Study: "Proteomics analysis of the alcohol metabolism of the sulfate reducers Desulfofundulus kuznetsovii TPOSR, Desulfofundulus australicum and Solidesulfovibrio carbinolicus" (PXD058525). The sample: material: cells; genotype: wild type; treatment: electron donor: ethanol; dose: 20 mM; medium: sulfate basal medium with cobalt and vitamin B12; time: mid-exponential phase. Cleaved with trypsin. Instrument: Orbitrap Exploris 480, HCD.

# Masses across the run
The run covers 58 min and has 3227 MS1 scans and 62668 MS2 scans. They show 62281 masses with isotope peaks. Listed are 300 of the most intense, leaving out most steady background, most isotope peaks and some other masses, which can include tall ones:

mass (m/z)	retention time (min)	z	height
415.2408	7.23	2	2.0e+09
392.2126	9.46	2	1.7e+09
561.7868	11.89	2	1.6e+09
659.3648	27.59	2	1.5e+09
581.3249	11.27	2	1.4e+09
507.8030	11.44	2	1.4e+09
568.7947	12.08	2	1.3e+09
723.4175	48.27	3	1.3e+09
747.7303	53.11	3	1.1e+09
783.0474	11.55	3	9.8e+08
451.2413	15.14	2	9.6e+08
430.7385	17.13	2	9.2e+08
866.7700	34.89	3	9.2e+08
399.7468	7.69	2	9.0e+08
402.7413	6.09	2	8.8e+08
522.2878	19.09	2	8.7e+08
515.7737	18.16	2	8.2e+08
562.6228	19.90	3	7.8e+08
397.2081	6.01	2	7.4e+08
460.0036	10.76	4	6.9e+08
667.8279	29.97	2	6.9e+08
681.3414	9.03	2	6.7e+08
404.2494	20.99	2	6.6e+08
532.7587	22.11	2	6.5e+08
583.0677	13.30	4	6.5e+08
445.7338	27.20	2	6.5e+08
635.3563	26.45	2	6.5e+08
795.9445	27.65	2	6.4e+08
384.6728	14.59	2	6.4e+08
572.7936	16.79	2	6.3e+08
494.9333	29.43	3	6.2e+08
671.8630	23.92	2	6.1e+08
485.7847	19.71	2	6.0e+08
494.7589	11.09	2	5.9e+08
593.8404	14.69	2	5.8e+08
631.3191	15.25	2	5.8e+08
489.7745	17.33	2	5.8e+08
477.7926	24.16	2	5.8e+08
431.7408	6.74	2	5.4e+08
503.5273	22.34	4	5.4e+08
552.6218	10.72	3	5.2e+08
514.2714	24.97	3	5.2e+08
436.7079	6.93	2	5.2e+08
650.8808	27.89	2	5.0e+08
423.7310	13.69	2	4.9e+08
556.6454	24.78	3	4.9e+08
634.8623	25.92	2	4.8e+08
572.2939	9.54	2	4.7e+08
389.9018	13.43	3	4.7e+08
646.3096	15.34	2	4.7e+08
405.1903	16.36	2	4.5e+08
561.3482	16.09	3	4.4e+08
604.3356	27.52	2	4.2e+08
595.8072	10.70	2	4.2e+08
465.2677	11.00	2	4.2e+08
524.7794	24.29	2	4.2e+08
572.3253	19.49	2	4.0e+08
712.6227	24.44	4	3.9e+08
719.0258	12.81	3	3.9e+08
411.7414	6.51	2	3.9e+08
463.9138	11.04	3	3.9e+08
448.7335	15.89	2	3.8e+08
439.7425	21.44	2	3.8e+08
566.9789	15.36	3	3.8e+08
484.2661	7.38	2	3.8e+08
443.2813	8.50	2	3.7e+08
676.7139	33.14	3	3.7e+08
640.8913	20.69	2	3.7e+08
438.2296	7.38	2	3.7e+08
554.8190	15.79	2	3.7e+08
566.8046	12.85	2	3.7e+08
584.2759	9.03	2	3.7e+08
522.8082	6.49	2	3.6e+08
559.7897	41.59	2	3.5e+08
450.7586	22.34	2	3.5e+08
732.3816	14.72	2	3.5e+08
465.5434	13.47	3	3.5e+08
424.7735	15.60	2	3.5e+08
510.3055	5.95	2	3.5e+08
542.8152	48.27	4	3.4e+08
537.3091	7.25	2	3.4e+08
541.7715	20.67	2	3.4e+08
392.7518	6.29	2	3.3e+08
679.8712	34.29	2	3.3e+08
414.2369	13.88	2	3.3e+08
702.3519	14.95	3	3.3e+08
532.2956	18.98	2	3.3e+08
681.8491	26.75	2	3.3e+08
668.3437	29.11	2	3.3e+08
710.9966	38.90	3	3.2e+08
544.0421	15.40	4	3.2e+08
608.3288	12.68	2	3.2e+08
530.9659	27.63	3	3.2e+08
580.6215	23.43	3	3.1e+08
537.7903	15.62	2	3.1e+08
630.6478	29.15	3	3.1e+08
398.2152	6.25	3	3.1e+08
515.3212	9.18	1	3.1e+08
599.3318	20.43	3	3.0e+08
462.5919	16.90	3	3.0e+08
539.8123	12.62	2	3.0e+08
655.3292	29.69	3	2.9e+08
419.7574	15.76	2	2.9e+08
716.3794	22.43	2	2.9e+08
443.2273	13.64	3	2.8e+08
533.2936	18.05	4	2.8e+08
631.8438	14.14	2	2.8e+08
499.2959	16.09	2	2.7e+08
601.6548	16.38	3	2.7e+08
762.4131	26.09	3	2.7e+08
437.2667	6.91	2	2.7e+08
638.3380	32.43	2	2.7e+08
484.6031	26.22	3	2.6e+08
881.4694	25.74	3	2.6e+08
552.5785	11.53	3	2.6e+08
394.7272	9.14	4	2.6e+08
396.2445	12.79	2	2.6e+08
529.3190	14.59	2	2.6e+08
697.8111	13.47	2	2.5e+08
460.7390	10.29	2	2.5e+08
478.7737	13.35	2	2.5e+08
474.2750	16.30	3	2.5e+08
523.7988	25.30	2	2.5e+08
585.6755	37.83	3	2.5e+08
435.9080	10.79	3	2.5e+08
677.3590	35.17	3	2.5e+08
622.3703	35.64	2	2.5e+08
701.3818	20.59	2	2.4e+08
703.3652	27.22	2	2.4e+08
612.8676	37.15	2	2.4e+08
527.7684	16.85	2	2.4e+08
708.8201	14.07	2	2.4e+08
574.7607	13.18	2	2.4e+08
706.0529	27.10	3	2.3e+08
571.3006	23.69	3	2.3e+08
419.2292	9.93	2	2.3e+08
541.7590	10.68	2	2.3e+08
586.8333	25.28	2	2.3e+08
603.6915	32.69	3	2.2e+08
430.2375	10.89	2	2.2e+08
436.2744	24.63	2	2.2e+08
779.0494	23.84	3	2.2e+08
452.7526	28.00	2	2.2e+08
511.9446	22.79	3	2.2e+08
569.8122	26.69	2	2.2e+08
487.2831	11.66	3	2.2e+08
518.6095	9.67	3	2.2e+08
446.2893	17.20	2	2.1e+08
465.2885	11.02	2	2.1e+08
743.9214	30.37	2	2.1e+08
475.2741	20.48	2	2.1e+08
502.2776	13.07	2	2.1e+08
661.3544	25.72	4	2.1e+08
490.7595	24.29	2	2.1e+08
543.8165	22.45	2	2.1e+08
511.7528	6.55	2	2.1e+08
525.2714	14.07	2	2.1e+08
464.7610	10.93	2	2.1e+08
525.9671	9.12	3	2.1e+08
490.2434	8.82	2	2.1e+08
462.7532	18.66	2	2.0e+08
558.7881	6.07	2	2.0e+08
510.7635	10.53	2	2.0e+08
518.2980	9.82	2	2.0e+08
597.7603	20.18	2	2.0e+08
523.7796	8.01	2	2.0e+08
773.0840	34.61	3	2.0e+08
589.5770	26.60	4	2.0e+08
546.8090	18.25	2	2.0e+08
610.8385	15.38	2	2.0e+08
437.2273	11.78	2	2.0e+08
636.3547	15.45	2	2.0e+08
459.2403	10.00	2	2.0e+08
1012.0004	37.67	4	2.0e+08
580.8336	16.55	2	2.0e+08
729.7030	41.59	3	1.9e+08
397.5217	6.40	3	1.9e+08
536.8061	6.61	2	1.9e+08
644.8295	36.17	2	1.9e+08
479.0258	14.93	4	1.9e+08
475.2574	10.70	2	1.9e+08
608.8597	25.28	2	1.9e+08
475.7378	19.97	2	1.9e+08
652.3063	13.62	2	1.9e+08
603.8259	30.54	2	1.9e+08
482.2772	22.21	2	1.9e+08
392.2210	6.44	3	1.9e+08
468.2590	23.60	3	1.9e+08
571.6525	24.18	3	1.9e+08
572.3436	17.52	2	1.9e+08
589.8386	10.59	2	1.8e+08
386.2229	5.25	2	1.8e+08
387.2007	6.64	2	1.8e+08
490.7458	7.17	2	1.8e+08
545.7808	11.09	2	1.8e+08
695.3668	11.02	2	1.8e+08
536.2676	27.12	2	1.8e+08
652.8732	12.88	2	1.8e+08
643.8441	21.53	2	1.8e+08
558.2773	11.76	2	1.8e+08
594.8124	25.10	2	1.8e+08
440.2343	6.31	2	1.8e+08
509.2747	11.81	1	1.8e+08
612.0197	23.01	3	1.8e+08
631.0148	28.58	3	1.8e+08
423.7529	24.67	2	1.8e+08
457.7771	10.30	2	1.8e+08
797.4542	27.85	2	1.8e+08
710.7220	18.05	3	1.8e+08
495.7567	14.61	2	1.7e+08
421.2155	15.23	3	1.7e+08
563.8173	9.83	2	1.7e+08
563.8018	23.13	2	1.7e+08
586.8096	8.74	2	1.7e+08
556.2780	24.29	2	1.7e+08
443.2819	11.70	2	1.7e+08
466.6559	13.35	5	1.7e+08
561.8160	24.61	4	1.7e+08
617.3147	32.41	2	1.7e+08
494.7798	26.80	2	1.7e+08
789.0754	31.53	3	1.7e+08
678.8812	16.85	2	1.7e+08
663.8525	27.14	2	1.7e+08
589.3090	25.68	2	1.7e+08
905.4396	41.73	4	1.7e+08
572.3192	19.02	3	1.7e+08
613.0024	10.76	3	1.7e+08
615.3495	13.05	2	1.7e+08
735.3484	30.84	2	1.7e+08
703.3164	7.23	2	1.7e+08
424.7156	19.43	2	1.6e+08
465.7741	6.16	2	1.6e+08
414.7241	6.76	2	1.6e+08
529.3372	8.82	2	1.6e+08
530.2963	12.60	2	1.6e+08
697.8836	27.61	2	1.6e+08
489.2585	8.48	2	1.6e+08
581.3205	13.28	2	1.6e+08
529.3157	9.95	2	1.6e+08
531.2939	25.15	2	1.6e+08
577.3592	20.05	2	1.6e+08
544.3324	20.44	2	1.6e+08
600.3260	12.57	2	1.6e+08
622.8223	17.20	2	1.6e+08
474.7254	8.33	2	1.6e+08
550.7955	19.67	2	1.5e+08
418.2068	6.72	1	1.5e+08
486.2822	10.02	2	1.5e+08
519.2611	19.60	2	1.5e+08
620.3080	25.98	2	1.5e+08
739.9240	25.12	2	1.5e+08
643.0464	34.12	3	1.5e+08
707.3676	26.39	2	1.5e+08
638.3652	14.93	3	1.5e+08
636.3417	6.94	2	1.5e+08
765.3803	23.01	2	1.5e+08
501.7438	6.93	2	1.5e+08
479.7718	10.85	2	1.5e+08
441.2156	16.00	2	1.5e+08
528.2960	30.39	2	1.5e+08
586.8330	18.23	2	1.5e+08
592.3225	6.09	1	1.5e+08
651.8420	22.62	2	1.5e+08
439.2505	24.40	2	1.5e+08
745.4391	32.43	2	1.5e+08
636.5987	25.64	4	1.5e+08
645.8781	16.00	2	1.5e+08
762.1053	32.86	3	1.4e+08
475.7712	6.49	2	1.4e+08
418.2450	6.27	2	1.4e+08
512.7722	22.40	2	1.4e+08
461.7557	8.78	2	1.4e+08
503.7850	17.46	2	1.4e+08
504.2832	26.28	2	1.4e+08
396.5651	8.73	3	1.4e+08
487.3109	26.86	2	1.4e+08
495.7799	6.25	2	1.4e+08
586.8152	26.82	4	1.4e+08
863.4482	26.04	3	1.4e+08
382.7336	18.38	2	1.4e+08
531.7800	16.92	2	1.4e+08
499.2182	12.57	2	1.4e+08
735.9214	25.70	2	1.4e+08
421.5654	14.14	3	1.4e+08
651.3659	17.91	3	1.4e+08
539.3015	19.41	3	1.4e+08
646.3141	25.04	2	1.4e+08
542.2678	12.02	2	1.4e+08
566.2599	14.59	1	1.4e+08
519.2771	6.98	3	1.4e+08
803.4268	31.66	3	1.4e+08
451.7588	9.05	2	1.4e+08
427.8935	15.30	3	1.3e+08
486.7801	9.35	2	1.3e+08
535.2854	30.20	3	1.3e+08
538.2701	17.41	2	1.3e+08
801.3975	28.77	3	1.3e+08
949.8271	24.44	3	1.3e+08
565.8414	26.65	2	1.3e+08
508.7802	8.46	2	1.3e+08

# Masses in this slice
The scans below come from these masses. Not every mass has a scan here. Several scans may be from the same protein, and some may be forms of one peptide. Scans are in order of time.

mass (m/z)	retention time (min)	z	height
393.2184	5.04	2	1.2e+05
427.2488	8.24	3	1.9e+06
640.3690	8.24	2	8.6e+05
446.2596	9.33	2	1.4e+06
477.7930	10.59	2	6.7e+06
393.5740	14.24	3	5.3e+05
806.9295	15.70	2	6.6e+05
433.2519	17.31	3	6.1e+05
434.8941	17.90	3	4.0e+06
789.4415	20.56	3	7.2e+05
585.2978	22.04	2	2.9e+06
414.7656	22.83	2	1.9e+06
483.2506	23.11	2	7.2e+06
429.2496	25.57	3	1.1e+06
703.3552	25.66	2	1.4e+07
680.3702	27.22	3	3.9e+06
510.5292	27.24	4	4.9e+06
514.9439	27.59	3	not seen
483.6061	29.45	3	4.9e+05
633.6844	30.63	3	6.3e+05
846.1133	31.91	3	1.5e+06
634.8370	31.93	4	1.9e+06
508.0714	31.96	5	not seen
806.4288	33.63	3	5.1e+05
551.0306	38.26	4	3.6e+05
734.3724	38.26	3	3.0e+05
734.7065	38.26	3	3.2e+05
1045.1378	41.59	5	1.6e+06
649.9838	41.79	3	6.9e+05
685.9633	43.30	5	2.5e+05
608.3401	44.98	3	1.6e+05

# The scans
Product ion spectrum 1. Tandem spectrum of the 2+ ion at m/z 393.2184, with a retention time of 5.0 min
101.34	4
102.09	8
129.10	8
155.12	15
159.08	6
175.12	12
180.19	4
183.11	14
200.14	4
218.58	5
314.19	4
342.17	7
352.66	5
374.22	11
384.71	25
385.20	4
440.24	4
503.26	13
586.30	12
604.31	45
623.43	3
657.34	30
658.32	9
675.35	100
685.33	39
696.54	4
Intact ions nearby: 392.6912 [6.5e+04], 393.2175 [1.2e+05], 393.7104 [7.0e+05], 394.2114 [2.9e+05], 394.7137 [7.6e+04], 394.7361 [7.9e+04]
Candidate: KNPSPSR
Posterior probability: 0.40
Next best: other, probability 0.60
Peaks accounted for: 175.12 = y1+; 657.34 = y6+; 384.71 = p-NH3++

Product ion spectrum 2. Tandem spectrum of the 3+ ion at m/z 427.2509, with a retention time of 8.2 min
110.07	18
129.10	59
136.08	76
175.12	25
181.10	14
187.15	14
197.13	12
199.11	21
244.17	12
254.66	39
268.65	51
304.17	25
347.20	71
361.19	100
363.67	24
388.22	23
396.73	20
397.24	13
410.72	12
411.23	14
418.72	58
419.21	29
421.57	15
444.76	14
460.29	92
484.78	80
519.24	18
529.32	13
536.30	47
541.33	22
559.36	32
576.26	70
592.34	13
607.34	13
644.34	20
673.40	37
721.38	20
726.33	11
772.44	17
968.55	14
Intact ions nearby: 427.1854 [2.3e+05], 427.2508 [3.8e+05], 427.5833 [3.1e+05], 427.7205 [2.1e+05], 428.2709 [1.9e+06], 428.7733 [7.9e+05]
Candidate: LREHANVLATR
Posterior probability: 0.99
Peaks accounted for: 175.12 = y1+; 347.20 = y3+; 460.29 = y4+; 559.36 = y5+; 673.40 = y6+; 536.30 = b4+; 268.65 = b4++; 607.34 = b5+; 304.17 = b5++; 721.38 = b6+; 361.19 = b6++; 410.72 = b7++; 421.57 = p-NH3+++; 110.07 = imm. H

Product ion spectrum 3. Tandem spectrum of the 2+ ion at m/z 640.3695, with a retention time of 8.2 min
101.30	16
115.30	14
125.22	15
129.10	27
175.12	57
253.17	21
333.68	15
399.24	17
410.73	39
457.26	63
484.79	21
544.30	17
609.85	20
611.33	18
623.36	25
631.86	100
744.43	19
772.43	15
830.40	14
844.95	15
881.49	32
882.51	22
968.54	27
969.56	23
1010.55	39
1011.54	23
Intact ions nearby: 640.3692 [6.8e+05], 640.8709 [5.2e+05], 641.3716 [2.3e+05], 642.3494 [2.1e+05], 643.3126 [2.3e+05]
Candidate: LREHANVLATR
Posterior probability: 0.99
Peaks accounted for: 175.12 = y1+; 744.43 = y7+; 881.49 = y8+; 1010.55 = y9+; 399.24 = b3+; 410.73 = b7++; 253.17 = b2-NH3+; 544.30 = b10-H2O++; 631.86 = p-NH3++

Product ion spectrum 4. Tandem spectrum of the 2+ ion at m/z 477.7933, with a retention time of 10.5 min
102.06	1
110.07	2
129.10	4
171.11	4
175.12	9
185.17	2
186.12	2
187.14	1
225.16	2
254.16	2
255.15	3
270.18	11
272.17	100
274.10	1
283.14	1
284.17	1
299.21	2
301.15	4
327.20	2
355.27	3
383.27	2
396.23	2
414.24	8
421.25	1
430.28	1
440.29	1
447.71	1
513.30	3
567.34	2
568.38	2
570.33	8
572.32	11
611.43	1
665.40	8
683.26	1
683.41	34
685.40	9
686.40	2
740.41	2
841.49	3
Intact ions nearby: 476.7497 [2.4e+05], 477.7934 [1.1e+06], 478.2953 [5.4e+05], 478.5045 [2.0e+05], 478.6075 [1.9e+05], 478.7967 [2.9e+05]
Candidate: IGVIGKDPR
Posterior probability: 0.99
Peaks accounted for: 175.12 = y1+; 272.17 = y2+; 572.32 = y5+; 685.40 = y6+; 841.49 = y8+; 421.25 = y8++; 171.11 = b2+; 270.18 = b3+; 383.27 = b4+; 440.29 = b5+; 568.38 = b6+; 683.41 = b7+; 254.16 = y2-H2O+; 255.15 = y2-NH3+; 665.40 = b7-H2O+; 355.27 = a4+; 186.12 = internal-GK; 299.21 = internal-IGK; 301.15 = internal-GKD; 327.20 = internal-GVIG; 414.24 = internal-IGKD

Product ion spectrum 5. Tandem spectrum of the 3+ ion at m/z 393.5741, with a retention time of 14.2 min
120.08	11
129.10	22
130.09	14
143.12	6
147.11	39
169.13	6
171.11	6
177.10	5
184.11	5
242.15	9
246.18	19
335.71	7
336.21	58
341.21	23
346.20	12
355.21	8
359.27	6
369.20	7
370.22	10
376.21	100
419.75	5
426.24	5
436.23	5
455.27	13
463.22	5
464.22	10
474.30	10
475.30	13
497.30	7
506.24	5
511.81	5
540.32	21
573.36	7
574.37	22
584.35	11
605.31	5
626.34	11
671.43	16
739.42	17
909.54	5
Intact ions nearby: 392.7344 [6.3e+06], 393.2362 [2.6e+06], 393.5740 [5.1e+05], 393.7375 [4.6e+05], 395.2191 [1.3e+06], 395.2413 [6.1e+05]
Candidate: VGLAVLEKHGR
Posterior probability: 0.99
Peaks accounted for: 369.20 = y3+; 497.30 = y4+; 626.34 = y5+; 739.42 = y6+; 370.22 = y6++; 419.75 = y7++; 909.54 = y8+; 455.27 = y8++; 511.81 = y9++; 540.32 = y10++; 474.30 = b9++; 129.10 = a2+; 242.15 = internal-GLA

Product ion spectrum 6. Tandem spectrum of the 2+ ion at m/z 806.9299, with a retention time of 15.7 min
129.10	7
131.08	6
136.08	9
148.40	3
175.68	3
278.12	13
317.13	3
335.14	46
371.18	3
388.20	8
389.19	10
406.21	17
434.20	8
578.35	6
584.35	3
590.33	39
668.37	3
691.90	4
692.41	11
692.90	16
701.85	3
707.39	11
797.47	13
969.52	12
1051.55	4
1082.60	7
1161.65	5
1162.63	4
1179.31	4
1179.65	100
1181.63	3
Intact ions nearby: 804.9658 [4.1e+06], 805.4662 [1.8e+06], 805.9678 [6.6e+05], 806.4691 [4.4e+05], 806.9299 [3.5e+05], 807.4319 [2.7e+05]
Candidate: YNGVPIGDGRPGPVSK
Posterior probability: 0.90
Peaks accounted for: 584.35 = y6+; 797.47 = y8+; 969.52 = y10+; 1082.60 = y11+; 1179.65 = y12+; 590.33 = y12++; 668.37 = y14++; 278.12 = b2+; 335.14 = b3+; 434.20 = b4+; 129.10 = y1-H2O+; 1161.65 = y12-H2O+; 1162.63 = y12-NH3+; 317.13 = b3-H2O+; 406.21 = a4+; 136.08 = imm. Y

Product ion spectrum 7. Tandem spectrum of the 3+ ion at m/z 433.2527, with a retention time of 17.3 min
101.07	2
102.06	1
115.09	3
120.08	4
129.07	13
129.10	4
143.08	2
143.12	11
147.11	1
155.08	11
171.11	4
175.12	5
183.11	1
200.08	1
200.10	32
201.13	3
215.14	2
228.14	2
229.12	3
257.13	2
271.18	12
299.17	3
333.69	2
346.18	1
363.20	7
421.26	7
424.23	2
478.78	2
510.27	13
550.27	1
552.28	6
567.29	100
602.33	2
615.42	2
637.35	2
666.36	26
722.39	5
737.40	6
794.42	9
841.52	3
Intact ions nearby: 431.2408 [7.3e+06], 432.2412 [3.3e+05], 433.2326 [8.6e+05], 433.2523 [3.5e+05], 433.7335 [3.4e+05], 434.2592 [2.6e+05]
Candidate: no confident match

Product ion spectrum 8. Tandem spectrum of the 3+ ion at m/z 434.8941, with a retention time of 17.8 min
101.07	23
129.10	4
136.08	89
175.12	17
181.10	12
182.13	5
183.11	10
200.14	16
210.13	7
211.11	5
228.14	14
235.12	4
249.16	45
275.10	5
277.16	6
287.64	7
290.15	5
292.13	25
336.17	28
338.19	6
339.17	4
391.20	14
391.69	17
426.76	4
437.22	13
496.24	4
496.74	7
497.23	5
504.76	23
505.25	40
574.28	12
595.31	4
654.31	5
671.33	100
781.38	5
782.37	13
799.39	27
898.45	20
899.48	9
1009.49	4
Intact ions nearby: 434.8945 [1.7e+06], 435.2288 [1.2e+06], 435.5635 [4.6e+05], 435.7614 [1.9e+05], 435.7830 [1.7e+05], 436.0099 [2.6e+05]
Candidate: LYQVQPHFDR
Posterior probability: 0.99
Peaks accounted for: 175.12 = y1+; 290.15 = y2+; 437.22 = y3+; 574.28 = y4+; 287.64 = y4++; 671.33 = y5+; 336.17 = y5++; 799.39 = y6+; 898.45 = y7+; 277.16 = b2+; 654.31 = y5-NH3+; 781.38 = y6-H2O+; 782.37 = y6-NH3+; 391.20 = y6-H2O++; 391.69 = y6-NH3++; 1009.49 = y8-NH3+; 504.76 = y8-H2O++; 505.25 = y8-NH3++; 249.16 = a2+; 200.14 = internal-QV-CO; 228.14 = internal-QV; 235.12 = internal-PH; 292.13 = internal-YQ; 101.07 = imm. Q; 136.08 = imm. Y

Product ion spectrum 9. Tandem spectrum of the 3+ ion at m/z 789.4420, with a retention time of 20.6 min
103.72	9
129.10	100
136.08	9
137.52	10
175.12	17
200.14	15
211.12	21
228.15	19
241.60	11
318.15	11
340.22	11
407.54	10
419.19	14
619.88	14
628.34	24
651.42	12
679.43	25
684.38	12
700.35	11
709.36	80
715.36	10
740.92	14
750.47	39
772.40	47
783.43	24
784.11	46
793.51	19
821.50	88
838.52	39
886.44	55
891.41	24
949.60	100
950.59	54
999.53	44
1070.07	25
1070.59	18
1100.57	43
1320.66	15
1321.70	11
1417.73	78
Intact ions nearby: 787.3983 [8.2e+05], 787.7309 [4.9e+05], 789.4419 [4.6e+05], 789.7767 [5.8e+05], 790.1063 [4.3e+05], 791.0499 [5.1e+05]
Candidate: ARPIGAIAAKPGYTLNGSPINER
Posterior probability: 0.99
Peaks accounted for: 175.12 = y1+; 628.34 = y5+; 715.36 = y6+; 772.40 = y7+; 886.44 = y8+; 999.53 = y9+; 1100.57 = y10+; 1320.66 = y12+; 1417.73 = y13+; 709.36 = y13++; 1070.07 = y21++; 228.15 = b2+; 679.43 = b7+; 340.22 = b7++; 750.47 = b8+; 821.50 = b9+; 949.60 = b10+; 684.38 = b14++; 740.92 = b15++; 700.35 = y13-H2O++; 211.12 = b2-NH3+; 793.51 = a9+; 783.43 = p-H2O+++; 200.14 = internal-AK; 318.15 = internal-PGY; 419.19 = internal-PGYT; 136.08 = imm. Y

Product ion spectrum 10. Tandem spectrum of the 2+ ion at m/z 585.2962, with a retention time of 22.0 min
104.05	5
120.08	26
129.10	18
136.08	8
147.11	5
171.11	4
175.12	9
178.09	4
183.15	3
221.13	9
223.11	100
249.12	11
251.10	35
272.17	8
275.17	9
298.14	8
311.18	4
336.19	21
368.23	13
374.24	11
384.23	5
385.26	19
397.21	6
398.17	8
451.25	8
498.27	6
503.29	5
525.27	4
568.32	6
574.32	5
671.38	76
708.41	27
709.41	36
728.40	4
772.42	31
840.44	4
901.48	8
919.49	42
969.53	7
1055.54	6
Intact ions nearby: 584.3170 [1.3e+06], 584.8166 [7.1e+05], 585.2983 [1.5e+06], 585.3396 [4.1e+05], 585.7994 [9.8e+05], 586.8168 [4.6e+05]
Candidate: SYFTPAEVGAK
Posterior probability: 0.90
Peaks accounted for: 147.11 = y1+; 275.17 = y3+; 374.24 = y4+; 503.29 = y5+; 574.32 = y6+; 671.38 = y7+; 336.19 = y7++; 772.42 = y8+; 919.49 = y9+; 251.10 = b2+; 398.17 = b3+; 129.10 = y1-H2O+; 901.48 = y9-H2O+; 451.25 = y9-H2O++; 223.11 = a2+; 221.13 = internal-FT-CO; 249.12 = internal-FT; 298.14 = internal-PAE; 397.21 = internal-PAEV; 525.27 = internal-PAEVGA; 120.08 = imm. F; 136.08 = imm. Y

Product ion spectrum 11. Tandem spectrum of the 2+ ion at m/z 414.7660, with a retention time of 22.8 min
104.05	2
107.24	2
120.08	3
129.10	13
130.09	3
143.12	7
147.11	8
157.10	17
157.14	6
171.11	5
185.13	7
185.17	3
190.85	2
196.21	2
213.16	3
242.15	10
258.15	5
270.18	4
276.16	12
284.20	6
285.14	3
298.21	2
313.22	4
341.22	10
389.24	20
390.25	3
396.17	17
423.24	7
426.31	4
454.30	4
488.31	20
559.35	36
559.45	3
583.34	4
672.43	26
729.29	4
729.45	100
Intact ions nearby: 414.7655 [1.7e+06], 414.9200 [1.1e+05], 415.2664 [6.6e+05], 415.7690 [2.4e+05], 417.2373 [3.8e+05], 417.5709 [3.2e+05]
Against scan 5, this peptide measures about 350.18 Da lighter. Moved by the same mass: that scan's y4+ to 147.11 (y1+ here), y5+ to 276.16 (y2+ here), y6+ to 389.24 (y3+ here), y8+ to 559.35 (y5+ here).
Candidate: VGLAVLEK
Posterior probability: 0.99
Peaks accounted for: 147.11 = y1+; 276.16 = y2+; 389.24 = y3+; 488.31 = y4+; 559.35 = y5+; 672.43 = y6+; 729.45 = y7+; 157.10 = b2+; 270.18 = b3+; 341.22 = b4+; 130.09 = y1-NH3+; 258.15 = y2-H2O+; 129.10 = a2+; 313.22 = a4+; 143.12 = internal-GL-CO; 157.14 = internal-LA-CO; 171.11 = internal-GL; 185.13 = internal-LA; 185.17 = internal-VL-CO; 213.16 = internal-VL; 242.15 = internal-GLA; 284.20 = internal-LAV

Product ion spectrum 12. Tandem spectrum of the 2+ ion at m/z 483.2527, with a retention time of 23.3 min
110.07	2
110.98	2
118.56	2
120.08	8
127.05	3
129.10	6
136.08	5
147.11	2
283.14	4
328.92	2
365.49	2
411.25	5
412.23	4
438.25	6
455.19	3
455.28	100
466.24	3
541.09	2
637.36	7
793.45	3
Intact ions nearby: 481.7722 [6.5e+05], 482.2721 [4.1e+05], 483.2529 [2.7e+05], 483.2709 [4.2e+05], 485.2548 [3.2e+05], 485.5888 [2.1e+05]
Candidate: GDGVFETLK
Posterior probability: 0.90
Peaks accounted for: 147.11 = y1+; 637.36 = y5+; 793.45 = y7+; 129.10 = y1-H2O+; 120.08 = imm. F

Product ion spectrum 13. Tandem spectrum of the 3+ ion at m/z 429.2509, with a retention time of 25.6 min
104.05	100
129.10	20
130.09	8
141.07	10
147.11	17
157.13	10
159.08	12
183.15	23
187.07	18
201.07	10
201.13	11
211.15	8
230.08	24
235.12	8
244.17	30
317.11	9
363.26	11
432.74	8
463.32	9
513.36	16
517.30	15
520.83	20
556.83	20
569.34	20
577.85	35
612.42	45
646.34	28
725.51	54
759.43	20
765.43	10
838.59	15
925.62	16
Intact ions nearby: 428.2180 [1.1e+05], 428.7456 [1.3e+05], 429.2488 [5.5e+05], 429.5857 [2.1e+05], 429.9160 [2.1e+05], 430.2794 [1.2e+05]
Candidate: MNDSLLVRLPK
Posterior probability: 0.99
Peaks accounted for: 147.11 = y1+; 244.17 = y2+; 513.36 = y4+; 612.42 = y5+; 725.51 = y6+; 363.26 = y6++; 838.59 = y7+; 925.62 = y8+; 463.32 = y8++; 520.83 = y9++; 577.85 = y10++; 129.10 = y1-H2O+; 130.09 = y1-NH3+; 569.34 = y10-NH3++; 183.15 = internal-LP-CO; 201.13 = internal-SL; 211.15 = internal-LP; 230.08 = internal-ND; 317.11 = internal-NDS; 104.05 = imm. M

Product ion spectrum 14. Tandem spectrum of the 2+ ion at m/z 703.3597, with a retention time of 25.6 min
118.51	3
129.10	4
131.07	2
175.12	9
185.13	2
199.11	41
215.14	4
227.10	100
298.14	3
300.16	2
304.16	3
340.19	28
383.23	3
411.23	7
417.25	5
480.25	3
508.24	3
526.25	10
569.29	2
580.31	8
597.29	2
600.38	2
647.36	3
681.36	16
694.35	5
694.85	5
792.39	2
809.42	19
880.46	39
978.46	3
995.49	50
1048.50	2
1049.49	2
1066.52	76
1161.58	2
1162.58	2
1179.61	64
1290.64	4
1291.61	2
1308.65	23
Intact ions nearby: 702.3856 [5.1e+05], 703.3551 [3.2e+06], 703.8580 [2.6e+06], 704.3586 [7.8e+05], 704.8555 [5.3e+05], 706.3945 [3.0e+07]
Candidate: PEIADAQTYLER
Posterior probability: 0.99
Peaks accounted for: 175.12 = y1+; 304.16 = y2+; 417.25 = y3+; 580.31 = y4+; 681.36 = y5+; 809.42 = y6+; 880.46 = y7+; 995.49 = y8+; 1066.52 = y9+; 1179.61 = y10+; 1308.65 = y11+; 227.10 = b2+; 340.19 = b3+; 411.23 = b4+; 526.25 = b5+; 597.29 = b6+; 792.39 = y6-NH3+; 978.46 = y8-NH3+; 1049.49 = y9-NH3+; 1162.58 = y10-NH3+; 1290.64 = y11-H2O+; 1291.61 = y11-NH3+; 508.24 = b5-H2O+; 199.11 = a2+; 383.23 = a4+; 694.35 = p-H2O++; 185.13 = internal-IA; 300.16 = internal-IAD; 694.85 = p-H2O++ M+1

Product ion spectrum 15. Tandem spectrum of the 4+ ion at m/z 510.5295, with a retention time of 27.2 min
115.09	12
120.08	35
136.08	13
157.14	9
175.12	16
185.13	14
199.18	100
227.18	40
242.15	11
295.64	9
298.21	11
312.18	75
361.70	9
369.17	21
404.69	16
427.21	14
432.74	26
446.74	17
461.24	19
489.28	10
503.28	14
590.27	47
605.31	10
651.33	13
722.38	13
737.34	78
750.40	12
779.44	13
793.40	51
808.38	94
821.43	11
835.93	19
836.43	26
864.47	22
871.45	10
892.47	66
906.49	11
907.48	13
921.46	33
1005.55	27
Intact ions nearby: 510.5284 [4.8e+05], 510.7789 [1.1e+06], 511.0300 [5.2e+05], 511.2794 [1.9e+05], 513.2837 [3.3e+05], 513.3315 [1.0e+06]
Candidate: LLAAPRPGGEGVLAFYDHR
Posterior probability: 0.99
Peaks accounted for: 175.12 = y1+; 312.18 = y2+; 427.21 = y3+; 590.27 = y4+; 295.64 = y4++; 737.34 = y5+; 369.17 = y5++; 808.38 = y6+; 404.69 = y6++; 921.46 = y7+; 461.24 = y7++; 835.93 = y15++; 871.45 = y16++; 227.18 = b2+; 298.21 = b3+; 864.47 = b17++; 199.18 = a2+; 157.14 = internal-LA-CO; 185.13 = internal-LA; 120.08 = imm. F; 136.08 = imm. Y

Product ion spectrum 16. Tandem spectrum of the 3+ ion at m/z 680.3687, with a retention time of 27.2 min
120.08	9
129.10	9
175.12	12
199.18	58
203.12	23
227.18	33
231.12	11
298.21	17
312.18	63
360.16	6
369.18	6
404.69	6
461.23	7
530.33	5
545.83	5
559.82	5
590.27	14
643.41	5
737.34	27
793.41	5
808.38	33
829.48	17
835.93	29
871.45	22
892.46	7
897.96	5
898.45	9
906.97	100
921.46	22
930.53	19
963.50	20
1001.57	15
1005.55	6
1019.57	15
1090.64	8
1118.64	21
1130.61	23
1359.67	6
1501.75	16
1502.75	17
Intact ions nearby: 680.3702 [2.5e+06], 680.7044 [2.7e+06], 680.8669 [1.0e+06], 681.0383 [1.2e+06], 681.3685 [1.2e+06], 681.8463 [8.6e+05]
The same neutral mass as scan 15, in a different charge state and at about the same time. Recurring here: that scan's y5+, y5++, y6+, y6++, y7+, y7++, y15++ and y16++.
Candidate: LLAAPRPGGEGVLAFYDHR
Posterior probability: 0.99
Peaks accounted for: 175.12 = y1+; 312.18 = y2+; 590.27 = y4+; 737.34 = y5+; 369.18 = y5++; 808.38 = y6+; 404.69 = y6++; 921.46 = y7+; 461.23 = y7++; 835.93 = y15++; 871.45 = y16++; 906.97 = y17++; 963.50 = y18++; 227.18 = b2+; 298.21 = b3+; 1019.57 = b11+; 1118.64 = b12+; 559.82 = b12++; 360.16 = y5-H2O++; 897.96 = y17-H2O++; 898.45 = y17-NH3++; 1001.57 = b11-H2O+; 199.18 = a2+; 120.08 = imm. F
Apparently also in the isolation window: MVEATGEIIEIR, charge 2, m/z 680.86; its peaks: 231.12 = b2+; 530.33 = y4+; 643.41 = y5+; 829.48 = y7+; 930.53 = y8+; 1130.61 = y10+

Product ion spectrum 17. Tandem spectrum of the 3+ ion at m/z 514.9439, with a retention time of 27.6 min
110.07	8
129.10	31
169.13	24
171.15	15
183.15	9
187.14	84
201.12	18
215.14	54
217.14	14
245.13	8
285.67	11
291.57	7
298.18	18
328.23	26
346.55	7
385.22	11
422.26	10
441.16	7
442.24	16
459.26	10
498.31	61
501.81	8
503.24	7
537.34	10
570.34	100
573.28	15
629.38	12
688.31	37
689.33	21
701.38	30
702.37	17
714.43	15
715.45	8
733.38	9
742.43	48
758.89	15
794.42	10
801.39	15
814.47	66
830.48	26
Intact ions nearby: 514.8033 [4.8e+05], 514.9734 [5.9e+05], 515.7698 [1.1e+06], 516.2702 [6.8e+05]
Candidate: LRDLPFLDMGHTK
Posterior probability: 0.99
Peaks accounted for: 442.24 = y4+; 573.28 = y5+; 688.31 = y6+; 801.39 = y7+; 385.22 = b3+; 498.31 = b4+; 298.18 = b5++; 742.43 = b6+; 129.10 = y1-H2O+; 441.16 = internal-DMGH; 110.07 = imm. H

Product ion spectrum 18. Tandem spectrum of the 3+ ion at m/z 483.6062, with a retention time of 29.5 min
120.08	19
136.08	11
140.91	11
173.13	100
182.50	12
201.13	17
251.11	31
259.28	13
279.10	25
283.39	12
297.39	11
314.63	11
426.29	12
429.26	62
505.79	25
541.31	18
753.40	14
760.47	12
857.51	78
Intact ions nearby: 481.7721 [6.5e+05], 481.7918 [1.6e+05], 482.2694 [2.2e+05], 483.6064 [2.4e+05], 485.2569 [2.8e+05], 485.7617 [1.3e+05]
Candidate: SIDYLPNVLMKR
Posterior probability: 0.60
Next best: other, probability 0.40
Peaks accounted for: 857.51 = y7+; 429.26 = y7++; 201.13 = b2+; 173.13 = a2+; 136.08 = imm. Y

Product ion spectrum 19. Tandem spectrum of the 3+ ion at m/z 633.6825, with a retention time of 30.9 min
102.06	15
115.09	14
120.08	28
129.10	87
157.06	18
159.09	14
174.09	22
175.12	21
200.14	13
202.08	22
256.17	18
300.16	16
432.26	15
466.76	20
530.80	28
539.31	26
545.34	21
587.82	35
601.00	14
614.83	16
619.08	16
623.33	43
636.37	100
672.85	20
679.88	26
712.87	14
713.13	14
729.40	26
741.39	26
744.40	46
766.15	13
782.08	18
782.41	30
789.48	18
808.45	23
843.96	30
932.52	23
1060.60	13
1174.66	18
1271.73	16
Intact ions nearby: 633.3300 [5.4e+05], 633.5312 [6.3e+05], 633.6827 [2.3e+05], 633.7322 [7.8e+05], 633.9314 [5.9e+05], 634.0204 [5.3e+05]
Candidate: AALADWPAATAAHLAPVPR
Posterior probability: 0.90
Peaks accounted for: 175.12 = y1+; 789.48 = y7+; 1271.73 = y13+; 636.37 = y13++; 256.17 = b3+; 115.09 = a2+; 300.16 = internal-LAD; 159.09 = imm. W

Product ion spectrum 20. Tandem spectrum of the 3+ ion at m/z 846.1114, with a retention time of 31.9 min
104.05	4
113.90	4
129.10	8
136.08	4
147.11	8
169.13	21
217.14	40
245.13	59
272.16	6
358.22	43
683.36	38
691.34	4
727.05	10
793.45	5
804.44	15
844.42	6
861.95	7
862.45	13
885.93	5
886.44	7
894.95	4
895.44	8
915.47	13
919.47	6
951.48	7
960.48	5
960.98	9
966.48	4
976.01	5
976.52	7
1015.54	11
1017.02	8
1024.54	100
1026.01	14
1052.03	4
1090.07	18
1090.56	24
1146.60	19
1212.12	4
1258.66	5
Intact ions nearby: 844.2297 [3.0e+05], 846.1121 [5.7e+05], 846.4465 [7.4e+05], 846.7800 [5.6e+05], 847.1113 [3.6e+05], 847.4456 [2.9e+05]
Candidate: LMLMPLDDHLVHRGDGVFETLK
Posterior probability: 0.99
Peaks accounted for: 147.11 = y1+; 793.45 = y7+; 1258.66 = y11+; 804.44 = y14++; 861.95 = y15++; 919.47 = y16++; 976.01 = y17++; 1024.54 = y18++; 1090.07 = y19++; 727.05 = y19+++; 1146.60 = y20++; 1212.12 = y21++; 245.13 = b2+; 358.22 = b3+; 129.10 = y1-H2O+; 1015.54 = y18-H2O++; 217.14 = a2+; 691.34 = internal-PLDDHL; 104.05 = imm. M; 862.45 = y15++ M+1

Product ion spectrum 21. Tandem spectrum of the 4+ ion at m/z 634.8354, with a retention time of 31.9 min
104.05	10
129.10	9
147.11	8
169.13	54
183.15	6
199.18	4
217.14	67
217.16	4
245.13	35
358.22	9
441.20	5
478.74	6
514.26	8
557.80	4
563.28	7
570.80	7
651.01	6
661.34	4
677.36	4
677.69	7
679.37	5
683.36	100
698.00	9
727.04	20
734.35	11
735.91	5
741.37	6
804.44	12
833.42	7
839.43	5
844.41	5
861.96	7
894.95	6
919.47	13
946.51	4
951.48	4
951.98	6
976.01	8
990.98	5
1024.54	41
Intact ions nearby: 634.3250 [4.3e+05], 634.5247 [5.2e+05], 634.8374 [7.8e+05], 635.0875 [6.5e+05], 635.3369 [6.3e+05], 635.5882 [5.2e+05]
Same neutral mass as scan 20, at another charge and at about the same time. The peaks in common include scan 20's b3+, y1+, y14++, y15++, y16++, y17++, y18++ and y19+++.
Candidate: LMLMPLDDHLVHRGDGVFETLK
Posterior probability: 0.90
Peaks accounted for: 147.11 = y1+; 679.37 = y12++; 735.91 = y13++; 804.44 = y14++; 861.96 = y15++; 919.47 = y16++; 976.01 = y17++; 651.01 = y17+++; 1024.54 = y18++; 683.36 = y18+++; 727.04 = y19+++; 245.13 = b2+; 358.22 = b3+; 129.10 = y1-H2O+; 217.14 = a2+; 104.05 = imm. M

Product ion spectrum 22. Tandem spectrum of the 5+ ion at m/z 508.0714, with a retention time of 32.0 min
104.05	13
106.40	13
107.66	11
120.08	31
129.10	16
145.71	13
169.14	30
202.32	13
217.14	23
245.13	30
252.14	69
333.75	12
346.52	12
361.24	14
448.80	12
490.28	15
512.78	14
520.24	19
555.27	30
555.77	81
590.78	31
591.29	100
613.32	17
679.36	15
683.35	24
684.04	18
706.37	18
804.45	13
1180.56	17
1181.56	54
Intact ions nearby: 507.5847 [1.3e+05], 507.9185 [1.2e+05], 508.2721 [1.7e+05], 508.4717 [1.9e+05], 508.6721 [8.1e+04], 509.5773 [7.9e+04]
Same neutral mass as scan 21, in a different charge state and at about the same time. Recurring here: that scan's b2+, y12++ and y18+++.
Candidate: LMLMPLDDHLVHRGDGVFETLK
Posterior probability: 0.90
Peaks accounted for: 361.24 = y3+; 490.28 = y4+; 679.36 = y12++; 613.32 = y16+++; 683.35 = y18+++; 245.13 = b2+; 129.10 = y1-H2O+; 217.14 = a2+; 104.05 = imm. M; 120.08 = imm. F

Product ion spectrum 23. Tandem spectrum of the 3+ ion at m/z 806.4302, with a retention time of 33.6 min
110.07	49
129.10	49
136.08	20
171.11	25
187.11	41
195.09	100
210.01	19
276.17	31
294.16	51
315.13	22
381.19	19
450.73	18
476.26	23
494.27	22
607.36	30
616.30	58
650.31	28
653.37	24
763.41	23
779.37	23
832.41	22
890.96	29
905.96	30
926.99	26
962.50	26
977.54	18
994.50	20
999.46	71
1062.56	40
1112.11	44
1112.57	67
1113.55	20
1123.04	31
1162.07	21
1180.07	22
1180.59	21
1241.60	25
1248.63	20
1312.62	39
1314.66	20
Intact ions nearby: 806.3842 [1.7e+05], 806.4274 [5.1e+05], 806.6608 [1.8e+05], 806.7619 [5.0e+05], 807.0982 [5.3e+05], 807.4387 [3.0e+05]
Candidate: GHVSLIGALEKAELGYYPQDTR
Posterior probability: 0.90
Peaks accounted for: 276.17 = y2+; 616.30 = y5+; 779.37 = y6+; 999.46 = y8+; 1241.60 = y10+; 1312.62 = y11+; 905.96 = y16++; 962.50 = y17++; 1062.56 = y19++; 1112.11 = y20++; 195.09 = b2+; 294.16 = b3+; 381.19 = b4+; 494.27 = b5+; 607.36 = b6+; 977.54 = b10+; 653.37 = b13++; 476.26 = b5-H2O+; 1113.55 = b21-NH3++; 171.11 = internal-IG; 187.11 = internal-VS; 110.07 = imm. H; 136.08 = imm. Y

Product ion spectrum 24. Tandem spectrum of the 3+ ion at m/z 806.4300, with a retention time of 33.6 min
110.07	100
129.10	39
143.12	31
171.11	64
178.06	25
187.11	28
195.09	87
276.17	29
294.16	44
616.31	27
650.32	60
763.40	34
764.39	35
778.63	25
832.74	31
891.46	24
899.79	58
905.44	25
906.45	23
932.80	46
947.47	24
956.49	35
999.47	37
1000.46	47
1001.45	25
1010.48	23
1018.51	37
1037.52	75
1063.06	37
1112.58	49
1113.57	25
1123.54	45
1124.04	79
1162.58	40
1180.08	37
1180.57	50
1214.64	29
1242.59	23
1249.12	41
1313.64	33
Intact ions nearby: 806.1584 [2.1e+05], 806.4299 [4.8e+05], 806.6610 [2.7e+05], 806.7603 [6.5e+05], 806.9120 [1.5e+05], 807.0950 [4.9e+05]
The same precursor as scan 23 and at about the same time. The peaks in common include that scan's b2+, b3+, y2+, y5+ and y8+.
Candidate: GHVSLIGALEKAELGYYPQDTR
Posterior probability: 0.60
Next best: other, probability 0.40
Peaks accounted for: 276.17 = y2+; 616.31 = y5+; 999.47 = y8+; 195.09 = b2+; 294.16 = b3+; 1113.57 = b21-NH3++; 110.07 = imm. H

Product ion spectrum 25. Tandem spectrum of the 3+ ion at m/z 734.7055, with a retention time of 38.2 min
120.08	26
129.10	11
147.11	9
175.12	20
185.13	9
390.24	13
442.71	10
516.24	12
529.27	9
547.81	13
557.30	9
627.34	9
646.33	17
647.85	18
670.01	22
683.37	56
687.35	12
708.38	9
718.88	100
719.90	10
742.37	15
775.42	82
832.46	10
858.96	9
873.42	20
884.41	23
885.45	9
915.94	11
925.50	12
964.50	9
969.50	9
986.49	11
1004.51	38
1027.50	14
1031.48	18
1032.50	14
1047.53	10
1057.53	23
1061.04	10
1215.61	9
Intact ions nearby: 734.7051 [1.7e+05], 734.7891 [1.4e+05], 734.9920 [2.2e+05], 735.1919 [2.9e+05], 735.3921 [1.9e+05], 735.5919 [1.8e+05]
Candidate: PRIASEDDFLALMDAHFPR isolated at M+1
Posterior probability: 0.90
Peaks accounted for: 175.12 = y1+; 627.34 = y5+; 742.37 = y6+; 873.42 = y7+; 986.49 = y8+; 1057.53 = y9+; 529.27 = y9++; 884.41 = b8+; 442.71 = b8++; 1031.48 = b9+; 516.24 = b9++; 1215.61 = b11+; 120.08 = imm. F

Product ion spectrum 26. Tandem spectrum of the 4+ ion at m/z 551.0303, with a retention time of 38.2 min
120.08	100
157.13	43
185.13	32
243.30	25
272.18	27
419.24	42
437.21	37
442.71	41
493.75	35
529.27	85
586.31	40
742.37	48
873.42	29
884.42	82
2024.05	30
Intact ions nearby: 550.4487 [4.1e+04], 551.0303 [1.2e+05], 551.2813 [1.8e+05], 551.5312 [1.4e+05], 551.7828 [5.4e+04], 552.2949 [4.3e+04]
Candidate: PRIASEDDFLALMDAHFPR
Posterior probability: 0.90
Peaks accounted for: 272.18 = y2+; 419.24 = y3+; 742.37 = y6+; 873.42 = y7+; 437.21 = y7++; 493.75 = y8++; 529.27 = y9++; 884.42 = b8+; 442.71 = b8++; 157.13 = internal-IA-CO; 185.13 = internal-IA; 120.08 = imm. F

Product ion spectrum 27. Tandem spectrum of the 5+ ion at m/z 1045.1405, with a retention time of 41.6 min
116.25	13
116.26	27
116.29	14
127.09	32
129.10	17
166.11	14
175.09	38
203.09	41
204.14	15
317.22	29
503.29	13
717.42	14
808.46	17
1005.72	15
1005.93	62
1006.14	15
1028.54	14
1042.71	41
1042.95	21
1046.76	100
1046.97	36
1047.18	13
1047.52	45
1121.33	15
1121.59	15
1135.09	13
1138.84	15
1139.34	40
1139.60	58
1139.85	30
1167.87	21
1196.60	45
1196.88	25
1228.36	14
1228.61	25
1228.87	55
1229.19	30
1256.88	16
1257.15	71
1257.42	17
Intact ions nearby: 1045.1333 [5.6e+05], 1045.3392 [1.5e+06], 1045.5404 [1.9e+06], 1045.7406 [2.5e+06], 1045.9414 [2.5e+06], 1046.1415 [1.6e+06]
Candidate: no confident match

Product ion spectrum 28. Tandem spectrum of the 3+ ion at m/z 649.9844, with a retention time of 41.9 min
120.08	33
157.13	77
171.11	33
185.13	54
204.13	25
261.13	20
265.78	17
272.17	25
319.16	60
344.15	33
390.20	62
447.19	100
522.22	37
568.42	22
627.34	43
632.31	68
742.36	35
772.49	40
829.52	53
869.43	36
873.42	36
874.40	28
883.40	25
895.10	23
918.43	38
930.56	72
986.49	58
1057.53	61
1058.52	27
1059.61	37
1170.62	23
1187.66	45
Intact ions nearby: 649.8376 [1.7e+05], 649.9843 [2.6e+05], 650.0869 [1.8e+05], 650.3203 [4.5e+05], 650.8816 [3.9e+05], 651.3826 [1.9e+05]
Against scan 26, the neutral mass is about 253.16 Da lighter. The peaks in common include that scan's y2+, y6+ and y7+.
Candidate: IASEDDFLALMDAHFPR
Posterior probability: 0.99
Peaks accounted for: 272.17 = y2+; 627.34 = y5+; 742.36 = y6+; 873.42 = y7+; 986.49 = y8+; 1057.53 = y9+; 1170.62 = y10+; 185.13 = b2+; 157.13 = a2+; 120.08 = imm. F
Apparently also in the isolation window: IGAETGASILLGAK, charge 2, m/z 650.88; its peaks: 171.11 = b2+; 772.49 = y8+; 829.52 = y9+; 930.56 = y10+; 1059.61 = y11+; 1187.66 = y13+

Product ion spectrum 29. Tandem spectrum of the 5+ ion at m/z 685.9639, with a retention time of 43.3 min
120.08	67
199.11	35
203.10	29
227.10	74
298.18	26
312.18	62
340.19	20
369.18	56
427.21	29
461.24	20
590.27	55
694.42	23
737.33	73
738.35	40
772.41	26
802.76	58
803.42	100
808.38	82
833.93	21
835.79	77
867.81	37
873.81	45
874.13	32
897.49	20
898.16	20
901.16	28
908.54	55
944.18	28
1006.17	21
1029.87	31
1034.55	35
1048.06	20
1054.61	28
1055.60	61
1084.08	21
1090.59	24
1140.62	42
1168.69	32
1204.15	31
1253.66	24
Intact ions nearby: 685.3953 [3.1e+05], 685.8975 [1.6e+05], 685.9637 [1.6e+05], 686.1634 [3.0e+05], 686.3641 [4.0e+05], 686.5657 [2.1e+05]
Against scan 15, the neutral mass is about 1386.69 Da heavier. Shared peaks include that scan's y2+, y3+, y4+, y5+, y5++, y6+ and y7++.
Candidate: PEIADAQTYLERLLAAPRPGGEGVLAFYDHR
Posterior probability: 0.90
Peaks accounted for: 312.18 = y2+; 427.21 = y3+; 590.27 = y4+; 737.33 = y5+; 369.18 = y5++; 808.38 = y6+; 461.24 = y7++; 901.16 = y24+++; 227.10 = b2+; 340.19 = b3+; 802.76 = b23+++; 835.79 = b24+++; 833.93 = b15-H2O++; 199.11 = a2+; 120.08 = imm. F

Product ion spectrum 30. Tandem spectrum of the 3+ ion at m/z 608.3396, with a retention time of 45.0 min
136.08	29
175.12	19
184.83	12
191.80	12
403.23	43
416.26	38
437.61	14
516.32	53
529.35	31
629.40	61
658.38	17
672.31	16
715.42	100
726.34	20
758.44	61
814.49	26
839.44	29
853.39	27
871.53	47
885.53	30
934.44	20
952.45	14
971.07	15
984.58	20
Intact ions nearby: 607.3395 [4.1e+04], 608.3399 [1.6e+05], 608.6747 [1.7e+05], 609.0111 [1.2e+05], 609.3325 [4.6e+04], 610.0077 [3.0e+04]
Candidate: ATGNPGDILVAVGELGLAR
Posterior probability: 0.90
Peaks accounted for: 175.12 = y1+; 416.26 = y4+; 529.35 = y5+; 658.38 = y6+; 715.42 = y7+; 814.49 = y8+; 885.53 = y9+; 984.58 = y10+; 726.34 = b8+; 839.44 = b9+
Apparently also in the isolation window: EGM[+15.9949]KLDYVIEILLDR, charge 3, m/z 608.33; its peaks: 403.23 = y3+; 516.32 = y4+; 629.40 = y5+; 758.44 = y6+; 853.39 = b7+; 871.53 = y7+; 952.45 = b8+

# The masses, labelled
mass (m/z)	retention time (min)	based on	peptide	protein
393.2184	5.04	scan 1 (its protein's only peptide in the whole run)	KNPSPSR (only a guess)	N-methylhydantoinase A (A0A1M6BBM3), if the peptide is right (rests on one peptide)
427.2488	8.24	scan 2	LREHANVLATR	1-(5-phosphoribosyl)-5-amino-4-imidazole-carboxylate carboxylase (A0A4P6HQ79)
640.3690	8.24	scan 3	LREHANVLATR	1-(5-phosphoribosyl)-5-amino-4-imidazole-carboxylate carboxylase (A0A4P6HQ79)
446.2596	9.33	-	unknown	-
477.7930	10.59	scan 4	IGVIGKDPR	4-amino-4-deoxychorismate lyase (A0A4P6HLW6)
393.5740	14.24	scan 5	VGLAVLEKHGR	thiL
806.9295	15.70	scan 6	YNGVPIGDGRPGPVSK	4-amino-4-deoxychorismate lyase (A0A4P6HLW6)
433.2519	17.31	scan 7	unknown	-
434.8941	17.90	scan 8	LYQVQPHFDR	4-amino-4-deoxychorismate lyase (A0A4P6HLW6)
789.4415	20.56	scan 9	ARPIGAIAAKPGYTLNGSPINER	thiL
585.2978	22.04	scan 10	SYFTPAEVGAK	thiL
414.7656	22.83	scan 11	VGLAVLEK	thiL
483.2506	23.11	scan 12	GDGVFETLK	4-amino-4-deoxychorismate lyase (A0A4P6HLW6)
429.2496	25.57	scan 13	MNDSLLVRLPK	DUF296 domain-containing protein (A0A4P6HIU3)
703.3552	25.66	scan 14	PEIADAQTYLER	4-amino-4-deoxychorismate lyase (A0A4P6HLW6)
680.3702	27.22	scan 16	LLAAPRPGGEGVLAFYDHR	4-amino-4-deoxychorismate lyase (A0A4P6HLW6)
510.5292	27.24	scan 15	LLAAPRPGGEGVLAFYDHR	4-amino-4-deoxychorismate lyase (A0A4P6HLW6)
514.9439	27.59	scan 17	LRDLPFLDMGHTK	1-(5-phosphoribosyl)-5-amino-4-imidazole-carboxylate carboxylase (A0A4P6HQ79)
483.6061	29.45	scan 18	SIDYLPNVLMKR (uncertain)	4-amino-4-deoxychorismate lyase (A0A4P6HLW6), if the peptide is right
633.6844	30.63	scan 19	AALADWPAATAAHLAPVPR	thiL
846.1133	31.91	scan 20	LMLMPLDDHLVHRGDGVFETLK	4-amino-4-deoxychorismate lyase (A0A4P6HLW6)
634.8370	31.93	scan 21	LMLMPLDDHLVHRGDGVFETLK	4-amino-4-deoxychorismate lyase (A0A4P6HLW6)
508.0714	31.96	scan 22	LMLMPLDDHLVHRGDGVFETLK	4-amino-4-deoxychorismate lyase (A0A4P6HLW6)
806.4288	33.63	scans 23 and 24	GHVSLIGALEKAELGYYPQDTR	DUF296 domain-containing protein (A0A4P6HIU3)
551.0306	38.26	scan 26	PRIASEDDFLALMDAHFPR	thiL
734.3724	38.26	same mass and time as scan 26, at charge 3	PRIASEDDFLALMDAHFPR	thiL
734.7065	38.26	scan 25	PRIASEDDFLALMDAHFPR isolated at M+1	thiL
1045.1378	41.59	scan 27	unknown	-
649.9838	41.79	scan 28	IASEDDFLALMDAHFPR	thiL
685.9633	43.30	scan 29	PEIADAQTYLERLLAAPRPGGEGVLAFYDHR	4-amino-4-deoxychorismate lyase (A0A4P6HLW6)
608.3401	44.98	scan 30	ATGNPGDILVAVGELGLAR	thiL

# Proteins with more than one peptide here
- Scans 2, 3 and 17: 2 peptides of 1-(5-phosphoribosyl)-5-amino-4-imidazole-carboxylate carboxylase (C3Y92_07460, A0A4P6HQ79, Solidesulfovibrio carbinolicus). These scans cover residues 28-40 and 72-82 of its 253 residues.
- Scans 4, 6, 8, 12, 14, 15, 16, 20, 21, 22 and 29: 8 peptides of 4-amino-4-deoxychorismate lyase (C3Y92_13555, A0A4P6HLW6, Solidesulfovibrio carbinolicus). These scans cover residues 2-63, 69-78 and 281-296 of its 313 residues. Scan 18 may belong here too.
- Scans 5, 9, 10, 11, 19, 25, 26, 28 and 30: 8 peptides of Thiamine-monophosphate kinase (thiL, A0A4P6HK76, Solidesulfovibrio carbinolicus). These scans cover residues 2-20, 58-68, 151-199 and 292-314 of its 320 residues.
- Scans 13 and 23: 2 peptides of DUF296 domain-containing protein (C3Y92_07030, A0A4P6HIU3, Solidesulfovibrio carbinolicus). These scans cover residues 1-11 and 31-52 of its 138 residues. Scan 24 may belong here too.